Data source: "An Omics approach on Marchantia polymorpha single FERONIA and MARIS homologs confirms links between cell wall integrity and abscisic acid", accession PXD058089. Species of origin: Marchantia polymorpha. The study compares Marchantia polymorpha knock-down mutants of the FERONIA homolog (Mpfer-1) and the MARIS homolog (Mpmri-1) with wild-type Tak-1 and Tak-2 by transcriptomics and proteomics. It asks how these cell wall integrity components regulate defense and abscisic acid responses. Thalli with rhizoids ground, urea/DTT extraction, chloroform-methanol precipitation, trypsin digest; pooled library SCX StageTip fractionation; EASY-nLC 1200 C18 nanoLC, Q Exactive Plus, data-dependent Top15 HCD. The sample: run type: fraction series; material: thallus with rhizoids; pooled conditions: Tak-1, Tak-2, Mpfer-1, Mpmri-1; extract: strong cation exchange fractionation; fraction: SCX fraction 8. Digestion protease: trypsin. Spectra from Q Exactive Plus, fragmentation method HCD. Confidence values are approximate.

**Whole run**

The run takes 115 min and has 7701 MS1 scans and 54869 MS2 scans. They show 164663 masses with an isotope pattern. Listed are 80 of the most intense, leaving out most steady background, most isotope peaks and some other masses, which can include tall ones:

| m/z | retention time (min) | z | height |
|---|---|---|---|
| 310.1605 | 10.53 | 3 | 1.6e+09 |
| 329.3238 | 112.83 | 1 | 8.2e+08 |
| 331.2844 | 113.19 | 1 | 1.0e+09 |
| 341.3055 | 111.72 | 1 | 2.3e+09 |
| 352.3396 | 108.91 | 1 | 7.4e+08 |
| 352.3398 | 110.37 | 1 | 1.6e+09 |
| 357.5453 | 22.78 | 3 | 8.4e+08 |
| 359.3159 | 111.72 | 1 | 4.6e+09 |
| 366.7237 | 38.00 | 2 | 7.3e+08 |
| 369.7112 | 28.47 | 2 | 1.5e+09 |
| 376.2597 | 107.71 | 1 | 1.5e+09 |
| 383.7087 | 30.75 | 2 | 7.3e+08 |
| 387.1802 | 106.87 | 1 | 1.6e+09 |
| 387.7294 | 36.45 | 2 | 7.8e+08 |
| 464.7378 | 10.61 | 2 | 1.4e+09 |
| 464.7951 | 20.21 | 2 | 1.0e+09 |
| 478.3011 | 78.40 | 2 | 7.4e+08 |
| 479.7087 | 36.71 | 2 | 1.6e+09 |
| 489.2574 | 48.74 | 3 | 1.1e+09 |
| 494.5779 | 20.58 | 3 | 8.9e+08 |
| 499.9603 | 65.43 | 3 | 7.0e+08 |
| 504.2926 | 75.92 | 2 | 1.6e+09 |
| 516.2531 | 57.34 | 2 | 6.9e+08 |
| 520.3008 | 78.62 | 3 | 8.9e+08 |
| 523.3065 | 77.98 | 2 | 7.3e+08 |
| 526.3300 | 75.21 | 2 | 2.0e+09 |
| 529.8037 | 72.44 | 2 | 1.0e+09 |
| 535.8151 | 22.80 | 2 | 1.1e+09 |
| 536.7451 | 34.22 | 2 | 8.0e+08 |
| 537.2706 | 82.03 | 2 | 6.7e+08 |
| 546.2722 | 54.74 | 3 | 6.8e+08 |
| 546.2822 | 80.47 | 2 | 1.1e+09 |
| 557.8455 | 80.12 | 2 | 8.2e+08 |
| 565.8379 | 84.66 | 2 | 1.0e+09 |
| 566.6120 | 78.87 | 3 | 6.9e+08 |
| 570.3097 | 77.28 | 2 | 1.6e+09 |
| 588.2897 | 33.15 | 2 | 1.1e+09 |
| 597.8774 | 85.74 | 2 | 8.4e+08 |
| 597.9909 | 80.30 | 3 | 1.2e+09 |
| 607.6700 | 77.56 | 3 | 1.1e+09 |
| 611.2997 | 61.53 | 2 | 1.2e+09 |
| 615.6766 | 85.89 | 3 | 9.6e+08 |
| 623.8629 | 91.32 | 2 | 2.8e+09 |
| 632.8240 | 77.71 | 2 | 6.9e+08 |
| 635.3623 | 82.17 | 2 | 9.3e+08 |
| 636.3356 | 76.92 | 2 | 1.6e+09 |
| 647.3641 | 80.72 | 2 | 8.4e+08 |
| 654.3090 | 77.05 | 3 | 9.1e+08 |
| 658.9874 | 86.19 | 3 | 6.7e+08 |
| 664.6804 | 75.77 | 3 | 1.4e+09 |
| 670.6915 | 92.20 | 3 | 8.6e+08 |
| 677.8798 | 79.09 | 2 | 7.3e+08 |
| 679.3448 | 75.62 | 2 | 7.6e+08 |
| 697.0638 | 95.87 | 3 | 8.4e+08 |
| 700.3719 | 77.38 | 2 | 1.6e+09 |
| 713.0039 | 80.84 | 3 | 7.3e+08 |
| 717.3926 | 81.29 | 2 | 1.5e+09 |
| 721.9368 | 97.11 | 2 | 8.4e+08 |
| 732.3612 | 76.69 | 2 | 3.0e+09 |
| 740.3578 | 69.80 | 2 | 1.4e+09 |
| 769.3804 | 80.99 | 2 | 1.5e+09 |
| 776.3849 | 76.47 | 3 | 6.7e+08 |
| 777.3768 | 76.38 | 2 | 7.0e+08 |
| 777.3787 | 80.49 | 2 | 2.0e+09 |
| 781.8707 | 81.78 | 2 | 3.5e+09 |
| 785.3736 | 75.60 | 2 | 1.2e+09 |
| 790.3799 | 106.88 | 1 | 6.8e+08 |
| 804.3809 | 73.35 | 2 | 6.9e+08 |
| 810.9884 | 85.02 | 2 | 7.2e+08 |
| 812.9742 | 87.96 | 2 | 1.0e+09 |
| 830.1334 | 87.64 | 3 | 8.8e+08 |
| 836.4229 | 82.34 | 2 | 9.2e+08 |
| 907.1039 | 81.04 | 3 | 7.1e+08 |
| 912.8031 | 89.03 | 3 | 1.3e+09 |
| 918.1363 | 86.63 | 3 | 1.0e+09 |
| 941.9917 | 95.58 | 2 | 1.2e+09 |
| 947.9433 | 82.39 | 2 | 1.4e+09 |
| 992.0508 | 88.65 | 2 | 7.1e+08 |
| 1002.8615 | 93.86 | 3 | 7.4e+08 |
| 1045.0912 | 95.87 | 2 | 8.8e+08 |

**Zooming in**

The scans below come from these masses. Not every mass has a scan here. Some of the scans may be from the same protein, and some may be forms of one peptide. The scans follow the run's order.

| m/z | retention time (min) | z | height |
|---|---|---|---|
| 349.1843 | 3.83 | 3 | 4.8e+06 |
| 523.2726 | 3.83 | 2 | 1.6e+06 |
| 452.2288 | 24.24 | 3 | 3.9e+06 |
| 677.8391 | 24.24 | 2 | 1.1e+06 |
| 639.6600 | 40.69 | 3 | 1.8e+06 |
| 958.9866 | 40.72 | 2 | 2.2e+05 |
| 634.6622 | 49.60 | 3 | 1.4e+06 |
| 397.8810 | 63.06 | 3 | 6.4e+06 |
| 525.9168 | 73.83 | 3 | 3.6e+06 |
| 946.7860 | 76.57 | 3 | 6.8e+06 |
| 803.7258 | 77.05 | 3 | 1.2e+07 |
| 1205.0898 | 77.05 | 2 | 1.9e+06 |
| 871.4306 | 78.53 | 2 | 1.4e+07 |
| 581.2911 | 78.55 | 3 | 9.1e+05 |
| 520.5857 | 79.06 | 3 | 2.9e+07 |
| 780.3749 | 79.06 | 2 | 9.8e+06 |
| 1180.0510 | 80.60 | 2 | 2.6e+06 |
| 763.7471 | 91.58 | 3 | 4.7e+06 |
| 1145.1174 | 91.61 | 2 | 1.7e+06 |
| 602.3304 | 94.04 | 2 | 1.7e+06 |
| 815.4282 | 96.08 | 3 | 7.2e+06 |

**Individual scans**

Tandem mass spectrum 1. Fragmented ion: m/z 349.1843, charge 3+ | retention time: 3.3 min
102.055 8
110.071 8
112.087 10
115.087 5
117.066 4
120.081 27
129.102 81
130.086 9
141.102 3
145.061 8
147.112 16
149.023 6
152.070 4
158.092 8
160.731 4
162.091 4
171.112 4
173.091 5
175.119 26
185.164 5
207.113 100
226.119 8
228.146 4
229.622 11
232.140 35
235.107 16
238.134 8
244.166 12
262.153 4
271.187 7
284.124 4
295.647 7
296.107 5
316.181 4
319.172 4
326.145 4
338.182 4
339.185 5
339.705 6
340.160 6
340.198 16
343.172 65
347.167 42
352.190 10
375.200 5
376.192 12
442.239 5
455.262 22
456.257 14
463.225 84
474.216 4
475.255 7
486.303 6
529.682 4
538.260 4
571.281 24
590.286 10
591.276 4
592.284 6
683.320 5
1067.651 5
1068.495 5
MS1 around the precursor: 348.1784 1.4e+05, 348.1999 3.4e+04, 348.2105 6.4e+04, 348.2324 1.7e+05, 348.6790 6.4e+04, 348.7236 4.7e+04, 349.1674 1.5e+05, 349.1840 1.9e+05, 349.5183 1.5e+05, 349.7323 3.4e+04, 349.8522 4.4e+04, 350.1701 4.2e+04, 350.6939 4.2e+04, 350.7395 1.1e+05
Sequence: RADLDKDGR (prob. 99%)
From: Uncharacterized protein (Mp_1g23280, A0AAF6ATE6)
Fragment matches: y1 +R = 175.12, y2 +G = 232.14, y3 +D = 347.17, y4 +K = 475.26, y4²⁺ = 238.13, y5 +D = 590.29, y5²⁺ = 295.65, y6²⁺ +L = 352.19, b2 +RA = 228.15, b3 +D = 343.17, b4 +L = 456.26, b5 +D = 571.28, y1-NH3 = 158.09, y4-NH3²⁺ = 229.62, b3-NH3 = 326.15, imm(R-NH3) = 112.09

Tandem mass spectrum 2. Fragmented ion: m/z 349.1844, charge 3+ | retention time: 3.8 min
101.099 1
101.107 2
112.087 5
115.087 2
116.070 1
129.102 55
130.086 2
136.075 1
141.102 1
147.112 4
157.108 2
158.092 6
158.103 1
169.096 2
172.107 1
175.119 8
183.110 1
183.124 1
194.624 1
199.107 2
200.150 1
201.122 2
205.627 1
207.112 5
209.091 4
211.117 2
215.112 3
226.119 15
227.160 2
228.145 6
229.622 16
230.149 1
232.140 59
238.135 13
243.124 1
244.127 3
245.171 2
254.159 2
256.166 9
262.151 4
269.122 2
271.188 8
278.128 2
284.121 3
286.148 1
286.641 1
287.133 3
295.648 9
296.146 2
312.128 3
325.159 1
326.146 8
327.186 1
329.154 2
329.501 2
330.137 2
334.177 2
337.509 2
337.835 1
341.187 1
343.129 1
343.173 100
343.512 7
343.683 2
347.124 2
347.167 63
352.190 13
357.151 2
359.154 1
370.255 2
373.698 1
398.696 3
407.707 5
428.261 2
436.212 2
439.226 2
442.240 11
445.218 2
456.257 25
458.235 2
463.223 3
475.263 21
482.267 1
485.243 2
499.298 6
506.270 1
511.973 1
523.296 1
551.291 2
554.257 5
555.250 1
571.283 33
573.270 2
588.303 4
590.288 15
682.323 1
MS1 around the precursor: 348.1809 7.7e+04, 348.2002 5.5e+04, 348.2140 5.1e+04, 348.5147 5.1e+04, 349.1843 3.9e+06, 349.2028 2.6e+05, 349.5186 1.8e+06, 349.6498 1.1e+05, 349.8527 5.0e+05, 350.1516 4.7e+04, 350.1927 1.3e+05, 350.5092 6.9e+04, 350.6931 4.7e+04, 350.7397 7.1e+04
Same precursor as scan 1. The peaks in common include scan 1's y1, y2, y3, y4, y4²⁺, y5, y5²⁺ and y6²⁺.
Sequence: RADLDKDGR (prob. 99%)
From: Uncharacterized protein (Mp_1g23280, A0AAF6ATE6)
Fragment matches: y1 +R = 175.12, y2 +G = 232.14, y3 +D = 347.17, y4 +K = 475.26, y4²⁺ = 238.14, y5 +D = 590.29, y5²⁺ = 295.65, y6²⁺ +L = 352.19, y8²⁺ +AD = 445.22, b2 +RA = 228.15, b3 +D = 343.17, b4 +L = 456.26, b5 +D = 571.28, b5²⁺ = 286.15, b7²⁺ +KD = 407.71, b8²⁺ +G = 436.21, y1-H2O = 157.11, y1-NH3 = 158.09, y2-NH3 = 215.11, y3-H2O = 329.15, y3-NH3 = 330.14, y4-NH3 = 458.24, y4-NH3²⁺ = 229.62, y5-H2O²⁺ = 286.64, y5-NH3²⁺ = 287.13, b2-NH3 = 211.12, b3-H2O = 325.16, b3-NH3 = 326.15, b4-NH3 = 439.23, b5-NH3 = 554.26, b6-H2O²⁺ = 341.19, b7-H2O²⁺ = 398.70, a2 = 200.15, a4 = 428.26, parent-NH3³⁺ = 343.51, DK internal = 244.13, DKD internal = 359.15, imm(K) = 101.11, imm(R-NH3) = 112.09

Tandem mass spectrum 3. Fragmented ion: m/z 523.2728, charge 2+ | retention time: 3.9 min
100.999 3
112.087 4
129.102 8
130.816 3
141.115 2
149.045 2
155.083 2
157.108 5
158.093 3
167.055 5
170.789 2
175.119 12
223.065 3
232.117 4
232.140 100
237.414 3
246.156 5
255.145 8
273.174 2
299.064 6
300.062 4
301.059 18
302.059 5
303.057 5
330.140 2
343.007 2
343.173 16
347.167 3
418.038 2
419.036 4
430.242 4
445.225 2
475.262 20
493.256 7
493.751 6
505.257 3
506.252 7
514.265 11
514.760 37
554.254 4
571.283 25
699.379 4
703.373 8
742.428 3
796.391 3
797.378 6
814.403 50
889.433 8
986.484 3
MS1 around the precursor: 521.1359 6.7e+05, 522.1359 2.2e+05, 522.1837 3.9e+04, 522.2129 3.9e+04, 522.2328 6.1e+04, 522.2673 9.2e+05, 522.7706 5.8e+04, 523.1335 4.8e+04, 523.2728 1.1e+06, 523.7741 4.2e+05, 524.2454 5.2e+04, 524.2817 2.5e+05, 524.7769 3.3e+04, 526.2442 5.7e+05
Same neutral mass as scan 1, in a different charge state. Shared peaks include scan 1's b3, b5, y1, y2, y3 and y4.
Sequence: RADLDKDGR (prob. 99%)
From: Uncharacterized protein (Mp_1g23280, A0AAF6ATE6)
Fragment matches: y1 +R = 175.12, y2 +G = 232.14, y3 +D = 347.17, y4 +K = 475.26, y6 +LD = 703.37, y8 +AD = 889.43, y8²⁺ = 445.23, b3 +RAD = 343.17, b5 +LD = 571.28, b6 +K = 699.38, b7 +D = 814.40, y1-H2O = 157.11, y1-NH3 = 158.09, y3-NH3 = 330.14, b5-NH3 = 554.25, b7-H2O = 796.39, b7-NH3 = 797.38, parent-H2O²⁺ = 514.27, parent-NH3²⁺ = 514.76, imm(R-NH3) = 112.09

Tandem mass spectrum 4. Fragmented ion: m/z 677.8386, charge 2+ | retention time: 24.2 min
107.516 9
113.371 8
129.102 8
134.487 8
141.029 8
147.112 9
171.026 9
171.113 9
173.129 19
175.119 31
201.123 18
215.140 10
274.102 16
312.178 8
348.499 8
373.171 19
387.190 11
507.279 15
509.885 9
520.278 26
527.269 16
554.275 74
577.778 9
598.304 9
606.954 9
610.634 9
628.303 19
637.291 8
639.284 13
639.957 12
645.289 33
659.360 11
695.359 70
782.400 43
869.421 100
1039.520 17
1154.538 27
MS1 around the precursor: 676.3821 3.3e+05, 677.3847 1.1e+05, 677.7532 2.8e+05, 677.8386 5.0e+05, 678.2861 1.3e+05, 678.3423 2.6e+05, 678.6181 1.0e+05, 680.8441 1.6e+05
Sequence: VTDGLSSPAQSHR (prob. 99%)
From: Uncharacterized protein (Mp_1g23280, A0AAF6ATE6)
Fragment matches: y1 +R = 175.12, y2 +H = 312.18, y4 +QS = 527.27, y5 +A = 598.30, y6 +P = 695.36, y7 +S = 782.40, y8 +S = 869.42, y10 +GL = 1039.52, y11 +D = 1154.54, y11²⁺ = 577.78, y12²⁺ +T = 628.30, b2 +VT = 201.12, b4 +DG = 373.17, a2 = 173.13, GL internal = 171.11, TDG internal = 274.10

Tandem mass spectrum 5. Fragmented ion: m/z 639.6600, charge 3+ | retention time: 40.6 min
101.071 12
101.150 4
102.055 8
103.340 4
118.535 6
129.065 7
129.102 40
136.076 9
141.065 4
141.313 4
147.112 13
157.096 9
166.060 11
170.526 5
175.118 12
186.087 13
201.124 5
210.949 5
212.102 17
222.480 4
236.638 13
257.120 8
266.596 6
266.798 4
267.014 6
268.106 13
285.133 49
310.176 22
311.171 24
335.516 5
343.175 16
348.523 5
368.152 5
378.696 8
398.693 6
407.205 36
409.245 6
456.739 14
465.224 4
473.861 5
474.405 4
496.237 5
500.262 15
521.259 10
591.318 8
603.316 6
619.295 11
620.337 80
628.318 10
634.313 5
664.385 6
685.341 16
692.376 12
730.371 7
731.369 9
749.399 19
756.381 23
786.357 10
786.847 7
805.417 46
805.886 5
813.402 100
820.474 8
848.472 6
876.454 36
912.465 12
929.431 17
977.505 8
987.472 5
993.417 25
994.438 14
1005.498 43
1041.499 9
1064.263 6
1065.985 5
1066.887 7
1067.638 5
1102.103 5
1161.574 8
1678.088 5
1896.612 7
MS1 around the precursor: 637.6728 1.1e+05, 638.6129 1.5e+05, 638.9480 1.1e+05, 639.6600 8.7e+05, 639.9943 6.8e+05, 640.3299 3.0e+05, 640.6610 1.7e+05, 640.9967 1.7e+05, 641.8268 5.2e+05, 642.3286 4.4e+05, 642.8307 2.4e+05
Sequence: RM(+15.99)PVQGAGVEAGQPNVYK (prob. 99%)
From: Uncharacterized protein (Mp_1g23280, A0AAF6ATE6)
Fragment matches: y1 +K = 147.11, y2 +Y = 310.18, y3 +V = 409.25, y5 +PN = 620.34, y7 +GQ = 805.42, y8 +A = 876.45, y9 +E = 1005.50, y11 +GV = 1161.57, b4 = 500.26, b5 +Q = 628.32, b6 +G = 685.34, b6²⁺ = 343.18, b7 +A = 756.38, b7²⁺ = 378.70, b8 +G = 813.40, b8²⁺ = 407.21, b9 +V = 912.47, b9²⁺ = 456.74, b10 +E = 1041.50, b10²⁺ = 521.26, y1-H2O = 129.10, y5-NH3 = 603.32, y6-NH3 = 731.37, y9-H2O = 987.47, b7-CH4SO = 692.38, b8-CH4SO = 749.40, b8-NH3²⁺ = 398.69, b9-CH4SO = 848.47, GA internal = 129.07, GV internal = 157.10, QG internal = 186.09, PN internal = 212.10, PNV internal = 311.17, imm(Q) = 101.07, imm(E) = 102.06, imm(Y) = 136.08

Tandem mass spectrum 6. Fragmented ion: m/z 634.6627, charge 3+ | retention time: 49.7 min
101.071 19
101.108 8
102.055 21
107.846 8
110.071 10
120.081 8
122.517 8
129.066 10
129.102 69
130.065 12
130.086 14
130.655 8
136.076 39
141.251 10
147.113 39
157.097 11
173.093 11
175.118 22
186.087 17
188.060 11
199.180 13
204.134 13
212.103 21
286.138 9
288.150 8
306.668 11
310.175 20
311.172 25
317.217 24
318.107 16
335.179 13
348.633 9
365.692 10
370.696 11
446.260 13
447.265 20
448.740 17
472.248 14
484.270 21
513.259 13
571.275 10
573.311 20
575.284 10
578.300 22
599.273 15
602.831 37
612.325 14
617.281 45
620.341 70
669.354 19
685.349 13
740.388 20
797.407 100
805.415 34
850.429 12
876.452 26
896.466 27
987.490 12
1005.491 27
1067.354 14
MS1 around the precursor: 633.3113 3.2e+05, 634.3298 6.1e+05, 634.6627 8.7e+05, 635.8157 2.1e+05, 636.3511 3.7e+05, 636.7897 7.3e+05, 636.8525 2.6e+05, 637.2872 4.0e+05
Sequence: RMPVQGAGVEAGQPNVYK with an M+1 precursor (prob. 99%)
From: Uncharacterized protein (Mp_1g23280, A0AAF6ATE6)
Fragment matches: y1 +K = 147.11, y2 +Y = 310.18, y5 +PNV = 620.34, y7 +GQ = 805.42, y8 +A = 876.45, y9 +E = 1005.49, b2 +RM = 288.15, b4 +PV = 484.27, b5 +Q = 612.33, b5²⁺ = 306.67, b6 +G = 669.35, b6²⁺ = 335.18, b7 +A = 740.39, b7²⁺ = 370.70, b8 +G = 797.41, b9 +V = 896.47, b9²⁺ = 448.74, b10²⁺ +E = 513.26, y1-H2O = 129.10, y1-NH3 = 130.09, y9-H2O = 987.49, GA internal = 129.07, GV internal = 157.10, QG internal = 186.09, PN internal = 212.10, GVE internal = 286.14, PNV internal = 311.17, imm(Q) = 101.07, imm(K) = 101.11, imm(E) = 102.06, imm(Y) = 136.08

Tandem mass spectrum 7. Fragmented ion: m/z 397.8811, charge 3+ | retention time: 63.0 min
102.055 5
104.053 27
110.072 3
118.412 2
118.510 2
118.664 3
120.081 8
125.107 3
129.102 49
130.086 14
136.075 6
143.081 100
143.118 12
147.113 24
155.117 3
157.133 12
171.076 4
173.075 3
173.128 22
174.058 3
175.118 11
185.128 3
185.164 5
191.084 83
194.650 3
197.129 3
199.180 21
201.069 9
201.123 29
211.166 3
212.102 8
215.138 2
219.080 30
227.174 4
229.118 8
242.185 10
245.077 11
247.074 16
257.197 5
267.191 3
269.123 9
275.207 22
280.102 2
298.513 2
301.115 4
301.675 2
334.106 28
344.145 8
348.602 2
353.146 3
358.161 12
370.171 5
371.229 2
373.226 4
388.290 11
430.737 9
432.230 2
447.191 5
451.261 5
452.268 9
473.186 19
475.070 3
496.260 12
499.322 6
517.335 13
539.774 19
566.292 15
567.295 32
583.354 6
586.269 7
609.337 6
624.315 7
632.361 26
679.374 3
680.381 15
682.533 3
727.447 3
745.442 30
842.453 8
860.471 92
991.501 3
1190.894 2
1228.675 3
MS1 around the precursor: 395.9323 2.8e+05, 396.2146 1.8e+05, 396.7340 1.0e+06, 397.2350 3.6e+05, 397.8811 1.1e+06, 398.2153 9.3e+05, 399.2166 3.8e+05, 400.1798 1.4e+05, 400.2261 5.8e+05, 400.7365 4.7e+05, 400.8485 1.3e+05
Sequence: ISMDLDELKK (prob. 99%)
From: Uncharacterized protein (Mp_1g23280, A0AAF6ATE6)
Fragment matches: y1 +K = 147.11, y2 +K = 275.21, y3 +L = 388.29, y3²⁺ = 194.65, y4 +E = 517.34, y5 +D = 632.36, y6 +L = 745.44, y6²⁺ = 373.23, y7 +D = 860.47, y7²⁺ = 430.74, y8 +M = 991.50, y8²⁺ = 496.26, y9²⁺ +S = 539.77, b2 +IS = 201.12, b4 +MD = 447.19, y1-H2O = 129.10, y1-NH3 = 130.09, y2-H2O = 257.20, y4-H2O = 499.32, y7-H2O = 842.45, a2 = 173.13, SMD internal = 334.11, DLD internal = 344.15, LDE internal = 358.16, ELK internal = 371.23, DLDE internal = 473.19, imm(E) = 102.06, imm(M) = 104.05

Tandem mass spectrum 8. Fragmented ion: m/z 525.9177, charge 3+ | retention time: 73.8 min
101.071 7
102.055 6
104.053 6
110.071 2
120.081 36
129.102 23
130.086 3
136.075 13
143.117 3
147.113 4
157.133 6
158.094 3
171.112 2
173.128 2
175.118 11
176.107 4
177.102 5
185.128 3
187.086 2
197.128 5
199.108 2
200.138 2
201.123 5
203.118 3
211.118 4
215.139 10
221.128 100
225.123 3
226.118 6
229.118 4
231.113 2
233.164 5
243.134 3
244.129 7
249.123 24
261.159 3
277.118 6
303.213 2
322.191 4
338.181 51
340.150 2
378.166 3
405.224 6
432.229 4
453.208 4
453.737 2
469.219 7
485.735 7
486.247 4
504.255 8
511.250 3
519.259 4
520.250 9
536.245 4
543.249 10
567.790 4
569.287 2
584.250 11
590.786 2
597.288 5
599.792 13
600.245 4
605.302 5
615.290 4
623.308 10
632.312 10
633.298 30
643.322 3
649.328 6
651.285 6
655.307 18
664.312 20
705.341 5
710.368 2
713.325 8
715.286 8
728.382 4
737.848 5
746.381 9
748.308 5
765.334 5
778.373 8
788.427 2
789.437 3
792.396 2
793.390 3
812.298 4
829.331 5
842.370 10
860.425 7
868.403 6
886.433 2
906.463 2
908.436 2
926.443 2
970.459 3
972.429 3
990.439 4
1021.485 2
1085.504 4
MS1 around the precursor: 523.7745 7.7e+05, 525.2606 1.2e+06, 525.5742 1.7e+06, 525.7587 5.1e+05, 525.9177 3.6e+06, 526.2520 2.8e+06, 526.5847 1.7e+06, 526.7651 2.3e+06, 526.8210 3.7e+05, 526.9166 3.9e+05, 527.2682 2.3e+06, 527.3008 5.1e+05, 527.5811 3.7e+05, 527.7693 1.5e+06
Sequence: TFELDKEIM(+15.99)DYR (prob. 99%)
From: Uncharacterized protein (Mp_1g23280, A0AAF6ATE6)
Fragment matches: y1 +R = 175.12, y2 +Y = 338.18, y3 +D = 453.21, y4 +M(+15.99) = 600.25, y5 +I = 713.33, y6 +E = 842.37, y7 +K = 970.46, y7²⁺ = 485.74, y8²⁺ +D = 543.25, y9²⁺ +L = 599.79, y10²⁺ +E = 664.31, y11²⁺ +F = 737.85, b2 +TF = 249.12, b3 +E = 378.17, y1-NH3 = 158.09, y4-CH4SO = 536.25, y5-CH4SO = 649.33, y6-CH4SO = 778.37, y7-CH4SO = 906.46, y7-CH4SO²⁺ = 453.74, y8-CH4SO²⁺ = 511.25, y9-CH4SO²⁺ = 567.79, y9-H2O²⁺ = 590.79, y10-CH4SO²⁺ = 632.31, y10-H2O²⁺ = 655.31, b2-H2O = 231.11, a2 = 221.13, LD-CO internal = 201.12, EL-CO internal = 215.14, EL-H2O internal = 225.12, LD internal = 229.12, EL internal = 243.13, DK internal = 244.13, FE internal = 277.12, imm(E) = 102.06, imm(M) = 104.05, imm(F) = 120.08, imm(Y) = 136.08

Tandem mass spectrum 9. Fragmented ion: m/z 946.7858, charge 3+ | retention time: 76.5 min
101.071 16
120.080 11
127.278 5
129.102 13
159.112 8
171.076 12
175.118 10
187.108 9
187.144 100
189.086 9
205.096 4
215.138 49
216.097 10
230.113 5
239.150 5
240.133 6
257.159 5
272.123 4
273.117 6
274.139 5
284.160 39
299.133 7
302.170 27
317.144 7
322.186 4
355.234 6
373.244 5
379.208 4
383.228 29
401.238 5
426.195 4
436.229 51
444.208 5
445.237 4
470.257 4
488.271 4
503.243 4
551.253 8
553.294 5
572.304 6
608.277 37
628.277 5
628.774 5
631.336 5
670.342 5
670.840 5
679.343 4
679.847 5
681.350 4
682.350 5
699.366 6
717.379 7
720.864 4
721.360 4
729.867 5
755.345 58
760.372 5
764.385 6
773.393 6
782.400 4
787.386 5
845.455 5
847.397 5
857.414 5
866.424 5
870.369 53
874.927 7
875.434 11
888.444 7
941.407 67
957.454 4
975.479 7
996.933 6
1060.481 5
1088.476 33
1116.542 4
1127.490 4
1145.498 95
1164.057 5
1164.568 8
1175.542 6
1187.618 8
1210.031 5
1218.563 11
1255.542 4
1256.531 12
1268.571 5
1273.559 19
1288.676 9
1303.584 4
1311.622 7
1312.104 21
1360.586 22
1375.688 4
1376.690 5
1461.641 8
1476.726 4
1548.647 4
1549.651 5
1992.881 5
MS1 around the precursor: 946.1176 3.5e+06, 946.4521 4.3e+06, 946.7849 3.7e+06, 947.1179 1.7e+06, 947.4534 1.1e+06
Sequence: TLSVSTQKPSSATSTSQGFADFGDGGFR with an M+2 precursor (prob. 99%)
From: Uncharacterized protein (Mp_1g23280, A0AAF6ATE6)
Fragment matches: y1 +R = 175.12, y2 +F = 322.19, y3 +G = 379.21, y4 +G = 436.23, y5 +D = 551.25, y6 +G = 608.28, y7 +F = 755.35, y8 +D = 870.37, y9 +A = 941.41, y10 +F = 1088.48, y11 +G = 1145.50, y12 +Q = 1273.56, y13 +S = 1360.59, y14 +T = 1461.64, y15 +S = 1548.65, y21²⁺ = 1060.48, y24²⁺ +STQ = 1218.56, b2 +TL = 215.14, b3 +S = 302.17, b4 +V = 401.24, b5 +S = 488.27, b7 +TQ = 717.38, b12 = 1187.62, b13 +T = 1288.68, b14 +S = 1375.69, b16²⁺ +TS = 782.40, b18²⁺ +QG = 874.93, y11-H2O = 1127.49, y12-H2O = 1255.54, y12-NH3 = 1256.53, y12-H2O²⁺ = 628.28, y12-NH3²⁺ = 628.77, y24-NH3²⁺ = 1210.03, b3-H2O = 284.16, b4-H2O = 383.23, b5-H2O = 470.26, b7-H2O = 699.37, b14-H2O²⁺ = 679.34, b14-NH3²⁺ = 679.85, b15-H2O²⁺ = 729.87, b16-H2O²⁺ = 773.39, b18-NH3²⁺ = 866.42, b20-NH3²⁺ = 975.48, a2 = 187.14, a4 = 373.24, SV-CO internal = 159.11, ST-H2O internal = 171.08, SV internal = 187.11, ST internal = 189.09, GF internal = 205.10, SQ internal = 216.10, TQ internal = 230.11, QK internal = 257.16, PSS internal = 272.12, SQG internal = 273.12, SVS internal = 274.14, STQ-H2O internal = 299.13, STQ internal = 317.14, PSSAT internal = 444.21, STQK internal = 445.24, imm(Q) = 101.07, imm(F) = 120.08, b18²⁺ isotope = 875.43, b14 isotope = 1376.69, y15 isotope = 1549.65

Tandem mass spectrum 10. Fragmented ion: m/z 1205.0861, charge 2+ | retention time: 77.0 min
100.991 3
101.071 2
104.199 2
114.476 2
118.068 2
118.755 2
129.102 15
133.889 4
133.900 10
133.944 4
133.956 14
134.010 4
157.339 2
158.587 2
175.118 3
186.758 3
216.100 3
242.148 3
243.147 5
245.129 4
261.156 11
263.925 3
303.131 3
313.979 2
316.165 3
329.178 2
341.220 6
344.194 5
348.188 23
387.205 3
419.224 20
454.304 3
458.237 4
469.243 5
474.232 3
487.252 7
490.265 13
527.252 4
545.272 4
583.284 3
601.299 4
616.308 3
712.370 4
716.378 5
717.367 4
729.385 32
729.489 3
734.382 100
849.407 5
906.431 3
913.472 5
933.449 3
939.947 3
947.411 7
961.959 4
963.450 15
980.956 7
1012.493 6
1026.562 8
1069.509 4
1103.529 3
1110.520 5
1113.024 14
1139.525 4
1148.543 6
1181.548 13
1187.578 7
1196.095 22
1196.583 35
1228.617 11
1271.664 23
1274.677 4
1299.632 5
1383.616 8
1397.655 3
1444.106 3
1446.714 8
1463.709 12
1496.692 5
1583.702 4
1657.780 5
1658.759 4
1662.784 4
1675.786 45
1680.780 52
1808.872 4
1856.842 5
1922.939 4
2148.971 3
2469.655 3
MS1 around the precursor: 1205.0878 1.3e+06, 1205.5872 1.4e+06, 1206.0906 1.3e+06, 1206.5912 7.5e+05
Sequence: IASNTGGKPSLSDAFGGDPFAASNK (prob. 99%)
From: Uncharacterized protein (Mp_1g23280, A0AAF6ATE6)
Fragment matches: y2 +NK = 261.16, y3 +S = 348.19, y4 +A = 419.22, y5 +A = 490.27, y7 +PF = 734.38, y8 +D = 849.41, y9 +G = 906.43, y10 +G = 963.45, y11 +F = 1110.52, y12 +A = 1181.55, y14 +SD = 1383.62, y15 +L = 1496.69, y17 +PS = 1680.78, y18 +K = 1808.87, y19²⁺ +G = 933.45, y20 +G = 1922.94, y20²⁺ = 961.96, y21²⁺ +T = 1012.49, y22²⁺ +N = 1069.51, y23²⁺ +S = 1113.02, y24²⁺ +A = 1148.54, b5 = 487.25, b7 +GG = 601.30, b8 +K = 729.39, b10 +PS = 913.47, b11 +L = 1026.56, b13 +SD = 1228.62, b14 +A = 1299.63, b15 +F = 1446.71, b18 +GGD = 1675.79, y1-H2O = 129.10, y2-H2O = 243.15, y7-H2O = 716.38, y7-NH3 = 717.37, y17-H2O = 1662.78, y24-H2O²⁺ = 1139.53, b5-H2O = 469.24, b6-NH3 = 527.25, b7-H2O = 583.28, b8-NH3 = 712.37, b18-H2O = 1657.78, b18-NH3 = 1658.76, a14 = 1271.66, parent-H2O²⁺ = 1196.10, parent-NH3²⁺ = 1196.58, NT internal = 216.10, PF internal = 245.13, SNT internal = 303.13, PFA internal = 316.17, TGGK internal = 344.19, PFAAS internal = 474.23

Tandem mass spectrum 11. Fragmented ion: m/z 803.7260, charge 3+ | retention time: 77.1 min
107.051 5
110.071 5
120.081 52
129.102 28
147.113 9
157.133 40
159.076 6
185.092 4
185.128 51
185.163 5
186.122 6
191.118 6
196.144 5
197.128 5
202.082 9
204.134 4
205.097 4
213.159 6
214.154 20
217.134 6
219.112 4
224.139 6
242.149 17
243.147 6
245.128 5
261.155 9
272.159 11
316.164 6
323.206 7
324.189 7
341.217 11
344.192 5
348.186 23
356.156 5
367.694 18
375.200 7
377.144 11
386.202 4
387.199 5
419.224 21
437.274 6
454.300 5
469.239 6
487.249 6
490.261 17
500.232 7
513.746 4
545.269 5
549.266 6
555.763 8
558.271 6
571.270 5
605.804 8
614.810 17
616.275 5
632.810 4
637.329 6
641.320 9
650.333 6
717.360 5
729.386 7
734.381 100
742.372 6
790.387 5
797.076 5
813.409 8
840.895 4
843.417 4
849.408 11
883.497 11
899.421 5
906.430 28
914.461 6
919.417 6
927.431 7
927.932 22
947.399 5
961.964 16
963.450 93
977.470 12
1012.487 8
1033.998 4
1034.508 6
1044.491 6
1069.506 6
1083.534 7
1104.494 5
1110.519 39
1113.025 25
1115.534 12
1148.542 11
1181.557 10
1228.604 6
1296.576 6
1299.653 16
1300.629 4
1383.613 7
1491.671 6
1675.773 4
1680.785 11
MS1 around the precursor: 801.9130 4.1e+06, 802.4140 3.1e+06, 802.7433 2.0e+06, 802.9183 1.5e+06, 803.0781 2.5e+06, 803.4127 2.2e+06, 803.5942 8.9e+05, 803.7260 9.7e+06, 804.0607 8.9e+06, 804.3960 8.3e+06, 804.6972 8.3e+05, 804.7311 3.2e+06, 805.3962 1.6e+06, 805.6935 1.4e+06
The same neutral mass as scan 10, at another charge and at about the same time. The peaks in common include that scan's y12, y14, y17, y20²⁺, y21²⁺, y22²⁺, y23²⁺ and y24²⁺.
Sequence: IASNTGGKPSLSDAFGGDPFAASNK (prob. 99%)
From: Uncharacterized protein (Mp_1g23280, A0AAF6ATE6)
Fragment matches: y1 +K = 147.11, y2 +N = 261.16, y3 +S = 348.19, y4 +A = 419.22, y5 +A = 490.26, y6 +F = 637.33, y7 +P = 734.38, y7²⁺ = 367.69, y8 +D = 849.41, y9 +G = 906.43, y10 +G = 963.45, y11 +F = 1110.52, y11²⁺ = 555.76, y12 +A = 1181.56, y13 +D = 1296.58, y14 +S = 1383.61, y17 +PSL = 1680.79, y17²⁺ = 840.90, y20²⁺ +GGK = 961.96, y21²⁺ +T = 1012.49, y22²⁺ +N = 1069.51, y23²⁺ +S = 1113.03, y24²⁺ +A = 1148.54, b2 +IA = 185.13, b3 +S = 272.16, b4 +N = 386.20, b5 +T = 487.25, b8 +GGK = 729.39, b13 = 1228.60, b13²⁺ = 614.81, b14 +A = 1299.65, b14²⁺ = 650.33, y1-H2O = 129.10, y2-H2O = 243.15, y7-NH3 = 717.36, b5-H2O = 469.24, b13-H2O²⁺ = 605.80, b14-H2O²⁺ = 641.32, a2 = 157.13, AS internal = 159.08, PS internal = 185.09, GK internal = 186.12, AF-CO internal = 191.12, SN internal = 202.08, FG internal = 205.10, PF-CO internal = 217.13, AF internal = 219.11, PF internal = 245.13, PFA internal = 316.16, TGGK internal = 344.19, FGGD internal = 377.14, PFAA internal = 387.20, PSLSD internal = 500.23, PSLSDA internal = 571.27, imm(F) = 120.08
Looks chimeric with: QIVLVGSMGGTNDNHPLNALGNGK/3 at m/z 802.74, with y2 = 204.13, b2 = 242.15, b3 = 341.22, y4 = 375.20, b4 = 454.30, y9 = 883.50

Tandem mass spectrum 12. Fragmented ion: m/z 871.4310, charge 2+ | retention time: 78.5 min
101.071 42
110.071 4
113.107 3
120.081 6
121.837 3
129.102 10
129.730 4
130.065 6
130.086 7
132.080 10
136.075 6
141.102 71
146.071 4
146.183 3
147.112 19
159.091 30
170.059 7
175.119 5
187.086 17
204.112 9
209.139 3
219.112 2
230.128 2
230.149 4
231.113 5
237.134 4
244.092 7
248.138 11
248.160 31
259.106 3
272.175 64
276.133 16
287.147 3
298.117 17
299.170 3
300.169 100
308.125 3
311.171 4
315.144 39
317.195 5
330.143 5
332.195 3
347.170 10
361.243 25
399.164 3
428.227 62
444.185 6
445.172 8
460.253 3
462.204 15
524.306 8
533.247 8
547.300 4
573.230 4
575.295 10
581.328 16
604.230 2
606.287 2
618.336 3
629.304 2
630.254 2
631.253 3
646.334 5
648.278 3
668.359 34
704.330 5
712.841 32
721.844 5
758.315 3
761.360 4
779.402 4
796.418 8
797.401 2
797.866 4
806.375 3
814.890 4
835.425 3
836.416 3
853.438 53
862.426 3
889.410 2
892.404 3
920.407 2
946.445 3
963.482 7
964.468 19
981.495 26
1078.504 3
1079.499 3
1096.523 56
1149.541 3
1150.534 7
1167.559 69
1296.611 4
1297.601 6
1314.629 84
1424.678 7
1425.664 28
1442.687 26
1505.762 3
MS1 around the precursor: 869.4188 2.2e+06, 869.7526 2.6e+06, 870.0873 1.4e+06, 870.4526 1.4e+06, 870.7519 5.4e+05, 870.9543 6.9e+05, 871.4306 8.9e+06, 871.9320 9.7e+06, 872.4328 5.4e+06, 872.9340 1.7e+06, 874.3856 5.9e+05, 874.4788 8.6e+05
Sequence: IWQFADQGQSGYLTK (prob. 99%)
From: Uncharacterized protein (Mp_1g23280, A0AAF6ATE6)
Fragment matches: y1 +K = 147.11, y2 +T = 248.16, y3 +L = 361.24, y4 +Y = 524.31, y5 +G = 581.33, y6 +S = 668.36, y7 +Q = 796.42, y8 +G = 853.44, y9 +Q = 981.50, y10 +D = 1096.52, y11 +A = 1167.56, y12 +F = 1314.63, y13 +Q = 1442.69, y13²⁺ = 721.84, y14²⁺ +W = 814.89, b2 +IW = 300.17, b3 +Q = 428.23, b4 +F = 575.30, b5 +A = 646.33, b6 +D = 761.36, b7 +Q = 889.41, b8 +G = 946.45, y1-H2O = 129.10, y1-NH3 = 130.09, y2-H2O = 230.15, y8-H2O = 835.43, y8-NH3 = 836.42, y9-H2O = 963.48, y9-NH3 = 964.47, y10-H2O = 1078.50, y10-NH3 = 1079.50, y11-H2O = 1149.54, y11-NH3 = 1150.53, y12-H2O = 1296.61, y12-NH3 = 1297.60, y13-H2O = 1424.68, y13-NH3 = 1425.66, y13-H2O²⁺ = 712.84, y14-NH3²⁺ = 806.38, b5-NH3 = 629.30, a2 = 272.18, a4 = 547.30, a5 = 618.34, parent-H2O²⁺ = 862.43, FA internal = 219.11, DQ internal = 244.09, QF-CO internal = 248.14, QF internal = 276.13, WQ-CO internal = 287.15, SGY internal = 308.13, WQ internal = 315.14, QFA internal = 347.17, WQFA internal = 533.25, imm(Q) = 101.07, imm(F) = 120.08, imm(Y) = 136.08, imm(W) = 159.09

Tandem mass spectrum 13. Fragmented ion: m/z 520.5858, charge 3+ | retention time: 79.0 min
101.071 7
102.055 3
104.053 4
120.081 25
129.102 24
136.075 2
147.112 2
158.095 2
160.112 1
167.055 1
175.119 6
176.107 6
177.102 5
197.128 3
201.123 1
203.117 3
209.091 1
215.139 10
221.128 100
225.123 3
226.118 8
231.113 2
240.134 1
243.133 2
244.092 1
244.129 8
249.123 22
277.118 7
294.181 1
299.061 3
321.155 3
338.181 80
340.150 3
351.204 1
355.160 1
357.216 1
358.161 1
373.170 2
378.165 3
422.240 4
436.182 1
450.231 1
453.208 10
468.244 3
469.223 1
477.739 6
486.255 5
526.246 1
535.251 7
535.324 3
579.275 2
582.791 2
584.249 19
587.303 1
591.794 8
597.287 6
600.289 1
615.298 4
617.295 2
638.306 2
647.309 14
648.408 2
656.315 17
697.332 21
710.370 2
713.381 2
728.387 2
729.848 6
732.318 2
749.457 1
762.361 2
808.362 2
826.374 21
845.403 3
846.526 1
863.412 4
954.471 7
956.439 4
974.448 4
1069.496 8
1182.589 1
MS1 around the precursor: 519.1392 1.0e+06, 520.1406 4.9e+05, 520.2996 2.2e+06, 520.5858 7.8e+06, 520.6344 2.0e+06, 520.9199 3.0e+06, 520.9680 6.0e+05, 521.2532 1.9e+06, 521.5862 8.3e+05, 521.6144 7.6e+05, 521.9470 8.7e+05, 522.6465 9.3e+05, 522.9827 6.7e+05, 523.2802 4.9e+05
Against scan 8, the neutral mass is about 16.00 Da lighter. Shared peaks include that scan's b2, b3, y1, y2 and y3. Moved by the same mass, divided by the ion's charge: scan 8's y4 to 584.25, y5 to 697.33, y6 to 826.37, y7 to 954.47, y7²⁺ to 477.74.
Sequence: TFELDKEIMDYR (prob. 99%)
From: Uncharacterized protein (Mp_1g23280, A0AAF6ATE6)
Fragment matches: y1 +R = 175.12, y2 +Y = 338.18, y3 +D = 453.21, y4 +M = 584.25, y5 +I = 697.33, y6 +E = 826.37, y7 +K = 954.47, y7²⁺ = 477.74, y8 +D = 1069.50, y8²⁺ = 535.25, y9 +L = 1182.59, y9²⁺ = 591.79, y10²⁺ +E = 656.32, y11²⁺ +F = 729.85, b2 +TF = 249.12, b3 +E = 378.17, b7 = 863.41, y1-NH3 = 158.10, y2-NH3 = 321.16, y3-NH3 = 436.18, y6-H2O = 808.36, y7-NH3²⁺ = 469.22, y8-H2O²⁺ = 526.25, y9-H2O²⁺ = 582.79, y10-H2O²⁺ = 647.31, b2-H2O = 231.11, b7-H2O = 845.40, a2 = 221.13, EL-CO internal = 215.14, EL-H2O internal = 225.12, EL internal = 243.13, DK internal = 244.13, FE internal = 277.12, ELD-H2O internal = 340.15, DKE-H2O internal = 355.16, ELD internal = 358.16, DKE internal = 373.17, ELDK internal = 486.26, imm(E) = 102.06, imm(M) = 104.05, imm(F) = 120.08, imm(Y) = 136.08
Looks chimeric with: IKNEIDPTLIAGFK/3 at m/z 520.30, with y1 = 147.11, y2 = 294.18, y3 = 351.20, y4 = 422.24, y5 = 535.32, y6 = 648.41, b6 = 713.38, y7 = 749.46

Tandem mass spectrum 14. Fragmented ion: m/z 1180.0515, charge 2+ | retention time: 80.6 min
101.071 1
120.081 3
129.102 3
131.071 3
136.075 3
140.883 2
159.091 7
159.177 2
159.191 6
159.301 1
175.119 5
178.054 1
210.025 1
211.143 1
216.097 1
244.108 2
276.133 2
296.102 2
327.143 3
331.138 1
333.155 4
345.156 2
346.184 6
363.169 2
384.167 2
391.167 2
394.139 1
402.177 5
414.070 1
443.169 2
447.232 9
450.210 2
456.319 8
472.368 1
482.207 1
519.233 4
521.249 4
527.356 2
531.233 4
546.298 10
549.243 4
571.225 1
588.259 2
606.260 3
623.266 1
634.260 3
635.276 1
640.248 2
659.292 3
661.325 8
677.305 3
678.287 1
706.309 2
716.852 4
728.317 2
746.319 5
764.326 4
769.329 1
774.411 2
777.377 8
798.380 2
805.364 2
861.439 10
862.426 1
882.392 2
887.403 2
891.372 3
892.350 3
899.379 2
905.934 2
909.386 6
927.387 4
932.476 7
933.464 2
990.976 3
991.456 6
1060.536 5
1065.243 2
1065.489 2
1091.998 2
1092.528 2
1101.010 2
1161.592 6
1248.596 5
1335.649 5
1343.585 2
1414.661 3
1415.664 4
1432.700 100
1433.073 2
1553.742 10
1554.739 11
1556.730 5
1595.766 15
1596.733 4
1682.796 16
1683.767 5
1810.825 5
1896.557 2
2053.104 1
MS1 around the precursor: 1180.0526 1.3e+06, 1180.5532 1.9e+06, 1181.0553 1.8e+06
Sequence: ASWGFQSYPSSTQASLDVTGNR (prob. 99%)
From: Uncharacterized protein (Mp_1g23280, A0AAF6ATE6)
Fragment matches: y1 +R = 175.12, y3 +GN = 346.18, y4 +T = 447.23, y5 +V = 546.30, y6 +D = 661.33, y7 +L = 774.41, y8 +S = 861.44, y9 +A = 932.48, y10 +Q = 1060.54, y11 +T = 1161.59, y13 +SS = 1335.65, y14 +P = 1432.70, y14²⁺ = 716.85, y15 +Y = 1595.77, y15²⁺ = 798.38, y16 +S = 1682.80, y17²⁺ +Q = 905.93, y20²⁺ +WGF = 1101.01, b3 +ASW = 345.16, b4 +G = 402.18, b5 +F = 549.24, b6 +Q = 677.31, b7 +S = 764.33, b8 +Y = 927.39, y14-NH3 = 1415.66, y20-H2O²⁺ = 1092.00, b3-H2O = 327.14, b4-H2O = 384.17, b5-H2O = 531.23, b6-H2O = 659.29, b7-H2O = 746.32, b8-H2O = 909.39, a5 = 521.25, QS internal = 216.10, WG internal = 244.11, FQ internal = 276.13, SWG internal = 331.14, GFQ internal = 333.16, FQS internal = 363.17, WGFQ internal = 519.23, imm(Q) = 101.07, imm(F) = 120.08, imm(Y) = 136.08, imm(W) = 159.09

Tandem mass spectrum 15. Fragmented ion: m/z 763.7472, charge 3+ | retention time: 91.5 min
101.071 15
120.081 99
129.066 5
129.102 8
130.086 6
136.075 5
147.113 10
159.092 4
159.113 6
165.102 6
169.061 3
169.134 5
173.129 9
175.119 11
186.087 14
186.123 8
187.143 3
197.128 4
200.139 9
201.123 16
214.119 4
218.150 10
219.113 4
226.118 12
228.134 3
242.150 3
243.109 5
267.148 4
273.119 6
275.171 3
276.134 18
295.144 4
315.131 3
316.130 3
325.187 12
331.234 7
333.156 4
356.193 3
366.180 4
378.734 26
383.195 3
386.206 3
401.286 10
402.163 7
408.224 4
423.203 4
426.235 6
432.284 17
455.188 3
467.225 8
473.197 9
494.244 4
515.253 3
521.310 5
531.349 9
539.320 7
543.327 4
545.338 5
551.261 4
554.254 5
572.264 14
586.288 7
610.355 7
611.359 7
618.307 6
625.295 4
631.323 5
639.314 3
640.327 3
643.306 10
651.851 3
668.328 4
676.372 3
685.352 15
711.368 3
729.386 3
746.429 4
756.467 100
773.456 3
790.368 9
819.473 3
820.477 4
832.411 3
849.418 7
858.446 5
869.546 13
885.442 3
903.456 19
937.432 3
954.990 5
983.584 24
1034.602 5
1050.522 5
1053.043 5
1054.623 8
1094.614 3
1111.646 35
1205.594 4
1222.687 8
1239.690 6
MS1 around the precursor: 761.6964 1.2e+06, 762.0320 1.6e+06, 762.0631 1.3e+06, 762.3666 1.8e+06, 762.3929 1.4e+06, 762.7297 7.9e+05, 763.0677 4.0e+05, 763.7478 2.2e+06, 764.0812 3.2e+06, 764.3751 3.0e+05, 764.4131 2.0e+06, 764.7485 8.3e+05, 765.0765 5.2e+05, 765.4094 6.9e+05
Sequence: ISGQEAVAFFQGANLPQVTLAK (prob. 99%)
From: Uncharacterized protein (Mp_1g23280, A0AAF6ATE6)
Fragment matches: y1 +K = 147.11, y2 +A = 218.15, y3 +L = 331.23, y4 +T = 432.28, y5 +V = 531.35, y7 +PQ = 756.47, y7²⁺ = 378.73, y8 +L = 869.55, y9 +N = 983.58, y10 +A = 1054.62, y11 +G = 1111.65, b2 +IS = 201.12, b4 +GQ = 386.21, b6 +EA = 586.29, b7 +V = 685.35, b9 +AF = 903.46, b10 +F = 1050.52, y1-H2O = 129.10, y1-NH3 = 130.09, y2-H2O = 200.14, y11-NH3 = 1094.61, y12-NH3 = 1222.69, b7-NH3 = 668.33, b9-H2O = 885.44, a2 = 173.13, GA internal = 129.07, GQ internal = 186.09, AF internal = 219.11, PQ internal = 226.12, NL internal = 228.13, AVA internal = 242.15, GAN internal = 243.11, FF-CO internal = 267.15, SGQ internal = 273.12, FQ internal = 276.13, FF internal = 295.14, GQE internal = 315.13, NLP internal = 325.19, FQG internal = 333.16, GANL internal = 356.19, AFF internal = 366.18, SGQE internal = 402.16, FFQ internal = 423.20, PQVT internal = 426.24, PQVTL internal = 539.32, PQVTLA internal = 610.36, imm(Q) = 101.07, imm(F) = 120.08

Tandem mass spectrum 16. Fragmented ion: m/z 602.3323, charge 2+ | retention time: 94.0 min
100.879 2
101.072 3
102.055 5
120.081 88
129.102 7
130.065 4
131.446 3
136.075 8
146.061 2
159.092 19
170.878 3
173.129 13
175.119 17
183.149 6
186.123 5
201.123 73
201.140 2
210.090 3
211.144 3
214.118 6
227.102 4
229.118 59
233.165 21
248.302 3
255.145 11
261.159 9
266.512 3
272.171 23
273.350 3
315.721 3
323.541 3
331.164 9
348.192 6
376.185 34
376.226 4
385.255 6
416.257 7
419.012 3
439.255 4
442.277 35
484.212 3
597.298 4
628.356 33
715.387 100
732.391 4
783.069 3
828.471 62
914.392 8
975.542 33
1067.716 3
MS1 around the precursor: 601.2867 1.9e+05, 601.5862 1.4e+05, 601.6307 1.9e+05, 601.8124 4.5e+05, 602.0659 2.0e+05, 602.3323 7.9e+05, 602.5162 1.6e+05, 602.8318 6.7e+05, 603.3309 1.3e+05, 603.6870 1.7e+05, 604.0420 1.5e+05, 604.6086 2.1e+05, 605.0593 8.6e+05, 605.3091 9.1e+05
Sequence: DLFLSWGLPR (prob. 99%)
From: Uncharacterized protein (Mp_1g23280, A0AAF6ATE6)
Fragment matches: y1 +R = 175.12, y2 +P = 272.17, y3 +L = 385.26, y4 +G = 442.28, y5 +W = 628.36, y6 +S = 715.39, y7 +L = 828.47, y8 +F = 975.54, b2 +DL = 229.12, b3 +F = 376.19, y2-NH3 = 255.15, a2 = 201.12, a3 = 348.19, LP-CO internal = 183.15, LP internal = 211.14, LF-CO internal = 233.17, LF internal = 261.16, imm(F) = 120.08, imm(W) = 159.09

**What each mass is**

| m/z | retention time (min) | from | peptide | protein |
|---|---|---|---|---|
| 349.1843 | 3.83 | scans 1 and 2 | RADLDKDGR | Uncharacterized protein (A0AAF6ATE6) |
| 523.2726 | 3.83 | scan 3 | RADLDKDGR | Uncharacterized protein (A0AAF6ATE6) |
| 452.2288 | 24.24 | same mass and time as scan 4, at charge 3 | VTDGLSSPAQSHR | Uncharacterized protein (A0AAF6ATE6) |
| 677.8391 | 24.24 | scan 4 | VTDGLSSPAQSHR | Uncharacterized protein (A0AAF6ATE6) |
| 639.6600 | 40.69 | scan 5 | RM(+15.99)PVQGAGVEAGQPNVYK | Uncharacterized protein (A0AAF6ATE6) |
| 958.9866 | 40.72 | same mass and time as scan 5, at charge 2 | RM(+15.99)PVQGAGVEAGQPNVYK | Uncharacterized protein (A0AAF6ATE6) |
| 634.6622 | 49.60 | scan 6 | RMPVQGAGVEAGQPNVYK with an M+1 precursor | Uncharacterized protein (A0AAF6ATE6) |
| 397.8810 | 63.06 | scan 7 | ISMDLDELKK | Uncharacterized protein (A0AAF6ATE6) |
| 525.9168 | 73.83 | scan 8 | TFELDKEIM(+15.99)DYR | Uncharacterized protein (A0AAF6ATE6) |
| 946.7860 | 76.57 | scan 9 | TLSVSTQKPSSATSTSQGFADFGDGGFR with an M+2 precursor | Uncharacterized protein (A0AAF6ATE6) |
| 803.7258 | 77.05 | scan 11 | IASNTGGKPSLSDAFGGDPFAASNK | Uncharacterized protein (A0AAF6ATE6) |
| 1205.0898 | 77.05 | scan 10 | IASNTGGKPSLSDAFGGDPFAASNK | Uncharacterized protein (A0AAF6ATE6) |
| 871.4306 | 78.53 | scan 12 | IWQFADQGQSGYLTK | Uncharacterized protein (A0AAF6ATE6) |
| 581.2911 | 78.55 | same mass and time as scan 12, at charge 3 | IWQFADQGQSGYLTK | Uncharacterized protein (A0AAF6ATE6) |
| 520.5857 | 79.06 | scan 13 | TFELDKEIMDYR | Uncharacterized protein (A0AAF6ATE6) |
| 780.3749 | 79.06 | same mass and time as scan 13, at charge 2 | TFELDKEIMDYR | Uncharacterized protein (A0AAF6ATE6) |
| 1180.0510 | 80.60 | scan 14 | ASWGFQSYPSSTQASLDVTGNR | Uncharacterized protein (A0AAF6ATE6) |
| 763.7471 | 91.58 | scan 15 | ISGQEAVAFFQGANLPQVTLAK | Uncharacterized protein (A0AAF6ATE6) |
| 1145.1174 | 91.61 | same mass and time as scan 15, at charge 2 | ISGQEAVAFFQGANLPQVTLAK | Uncharacterized protein (A0AAF6ATE6) |
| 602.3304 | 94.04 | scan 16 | DLFLSWGLPR | Uncharacterized protein (A0AAF6ATE6) |
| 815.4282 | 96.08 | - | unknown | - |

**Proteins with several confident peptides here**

- Scans 1, 2, 3, 4, 5, 6, 7, 8, 9, 10, 11, 12, 13, 14, 15 and 16: 11 peptides of Uncharacterized protein (Mp_1g23280, A0AAF6ATE6). These scans cover residues 13-58, 240-292, 386-395, 508-525, 561-572, 672-681, 901-922 and 953-965 of its 1135 residues.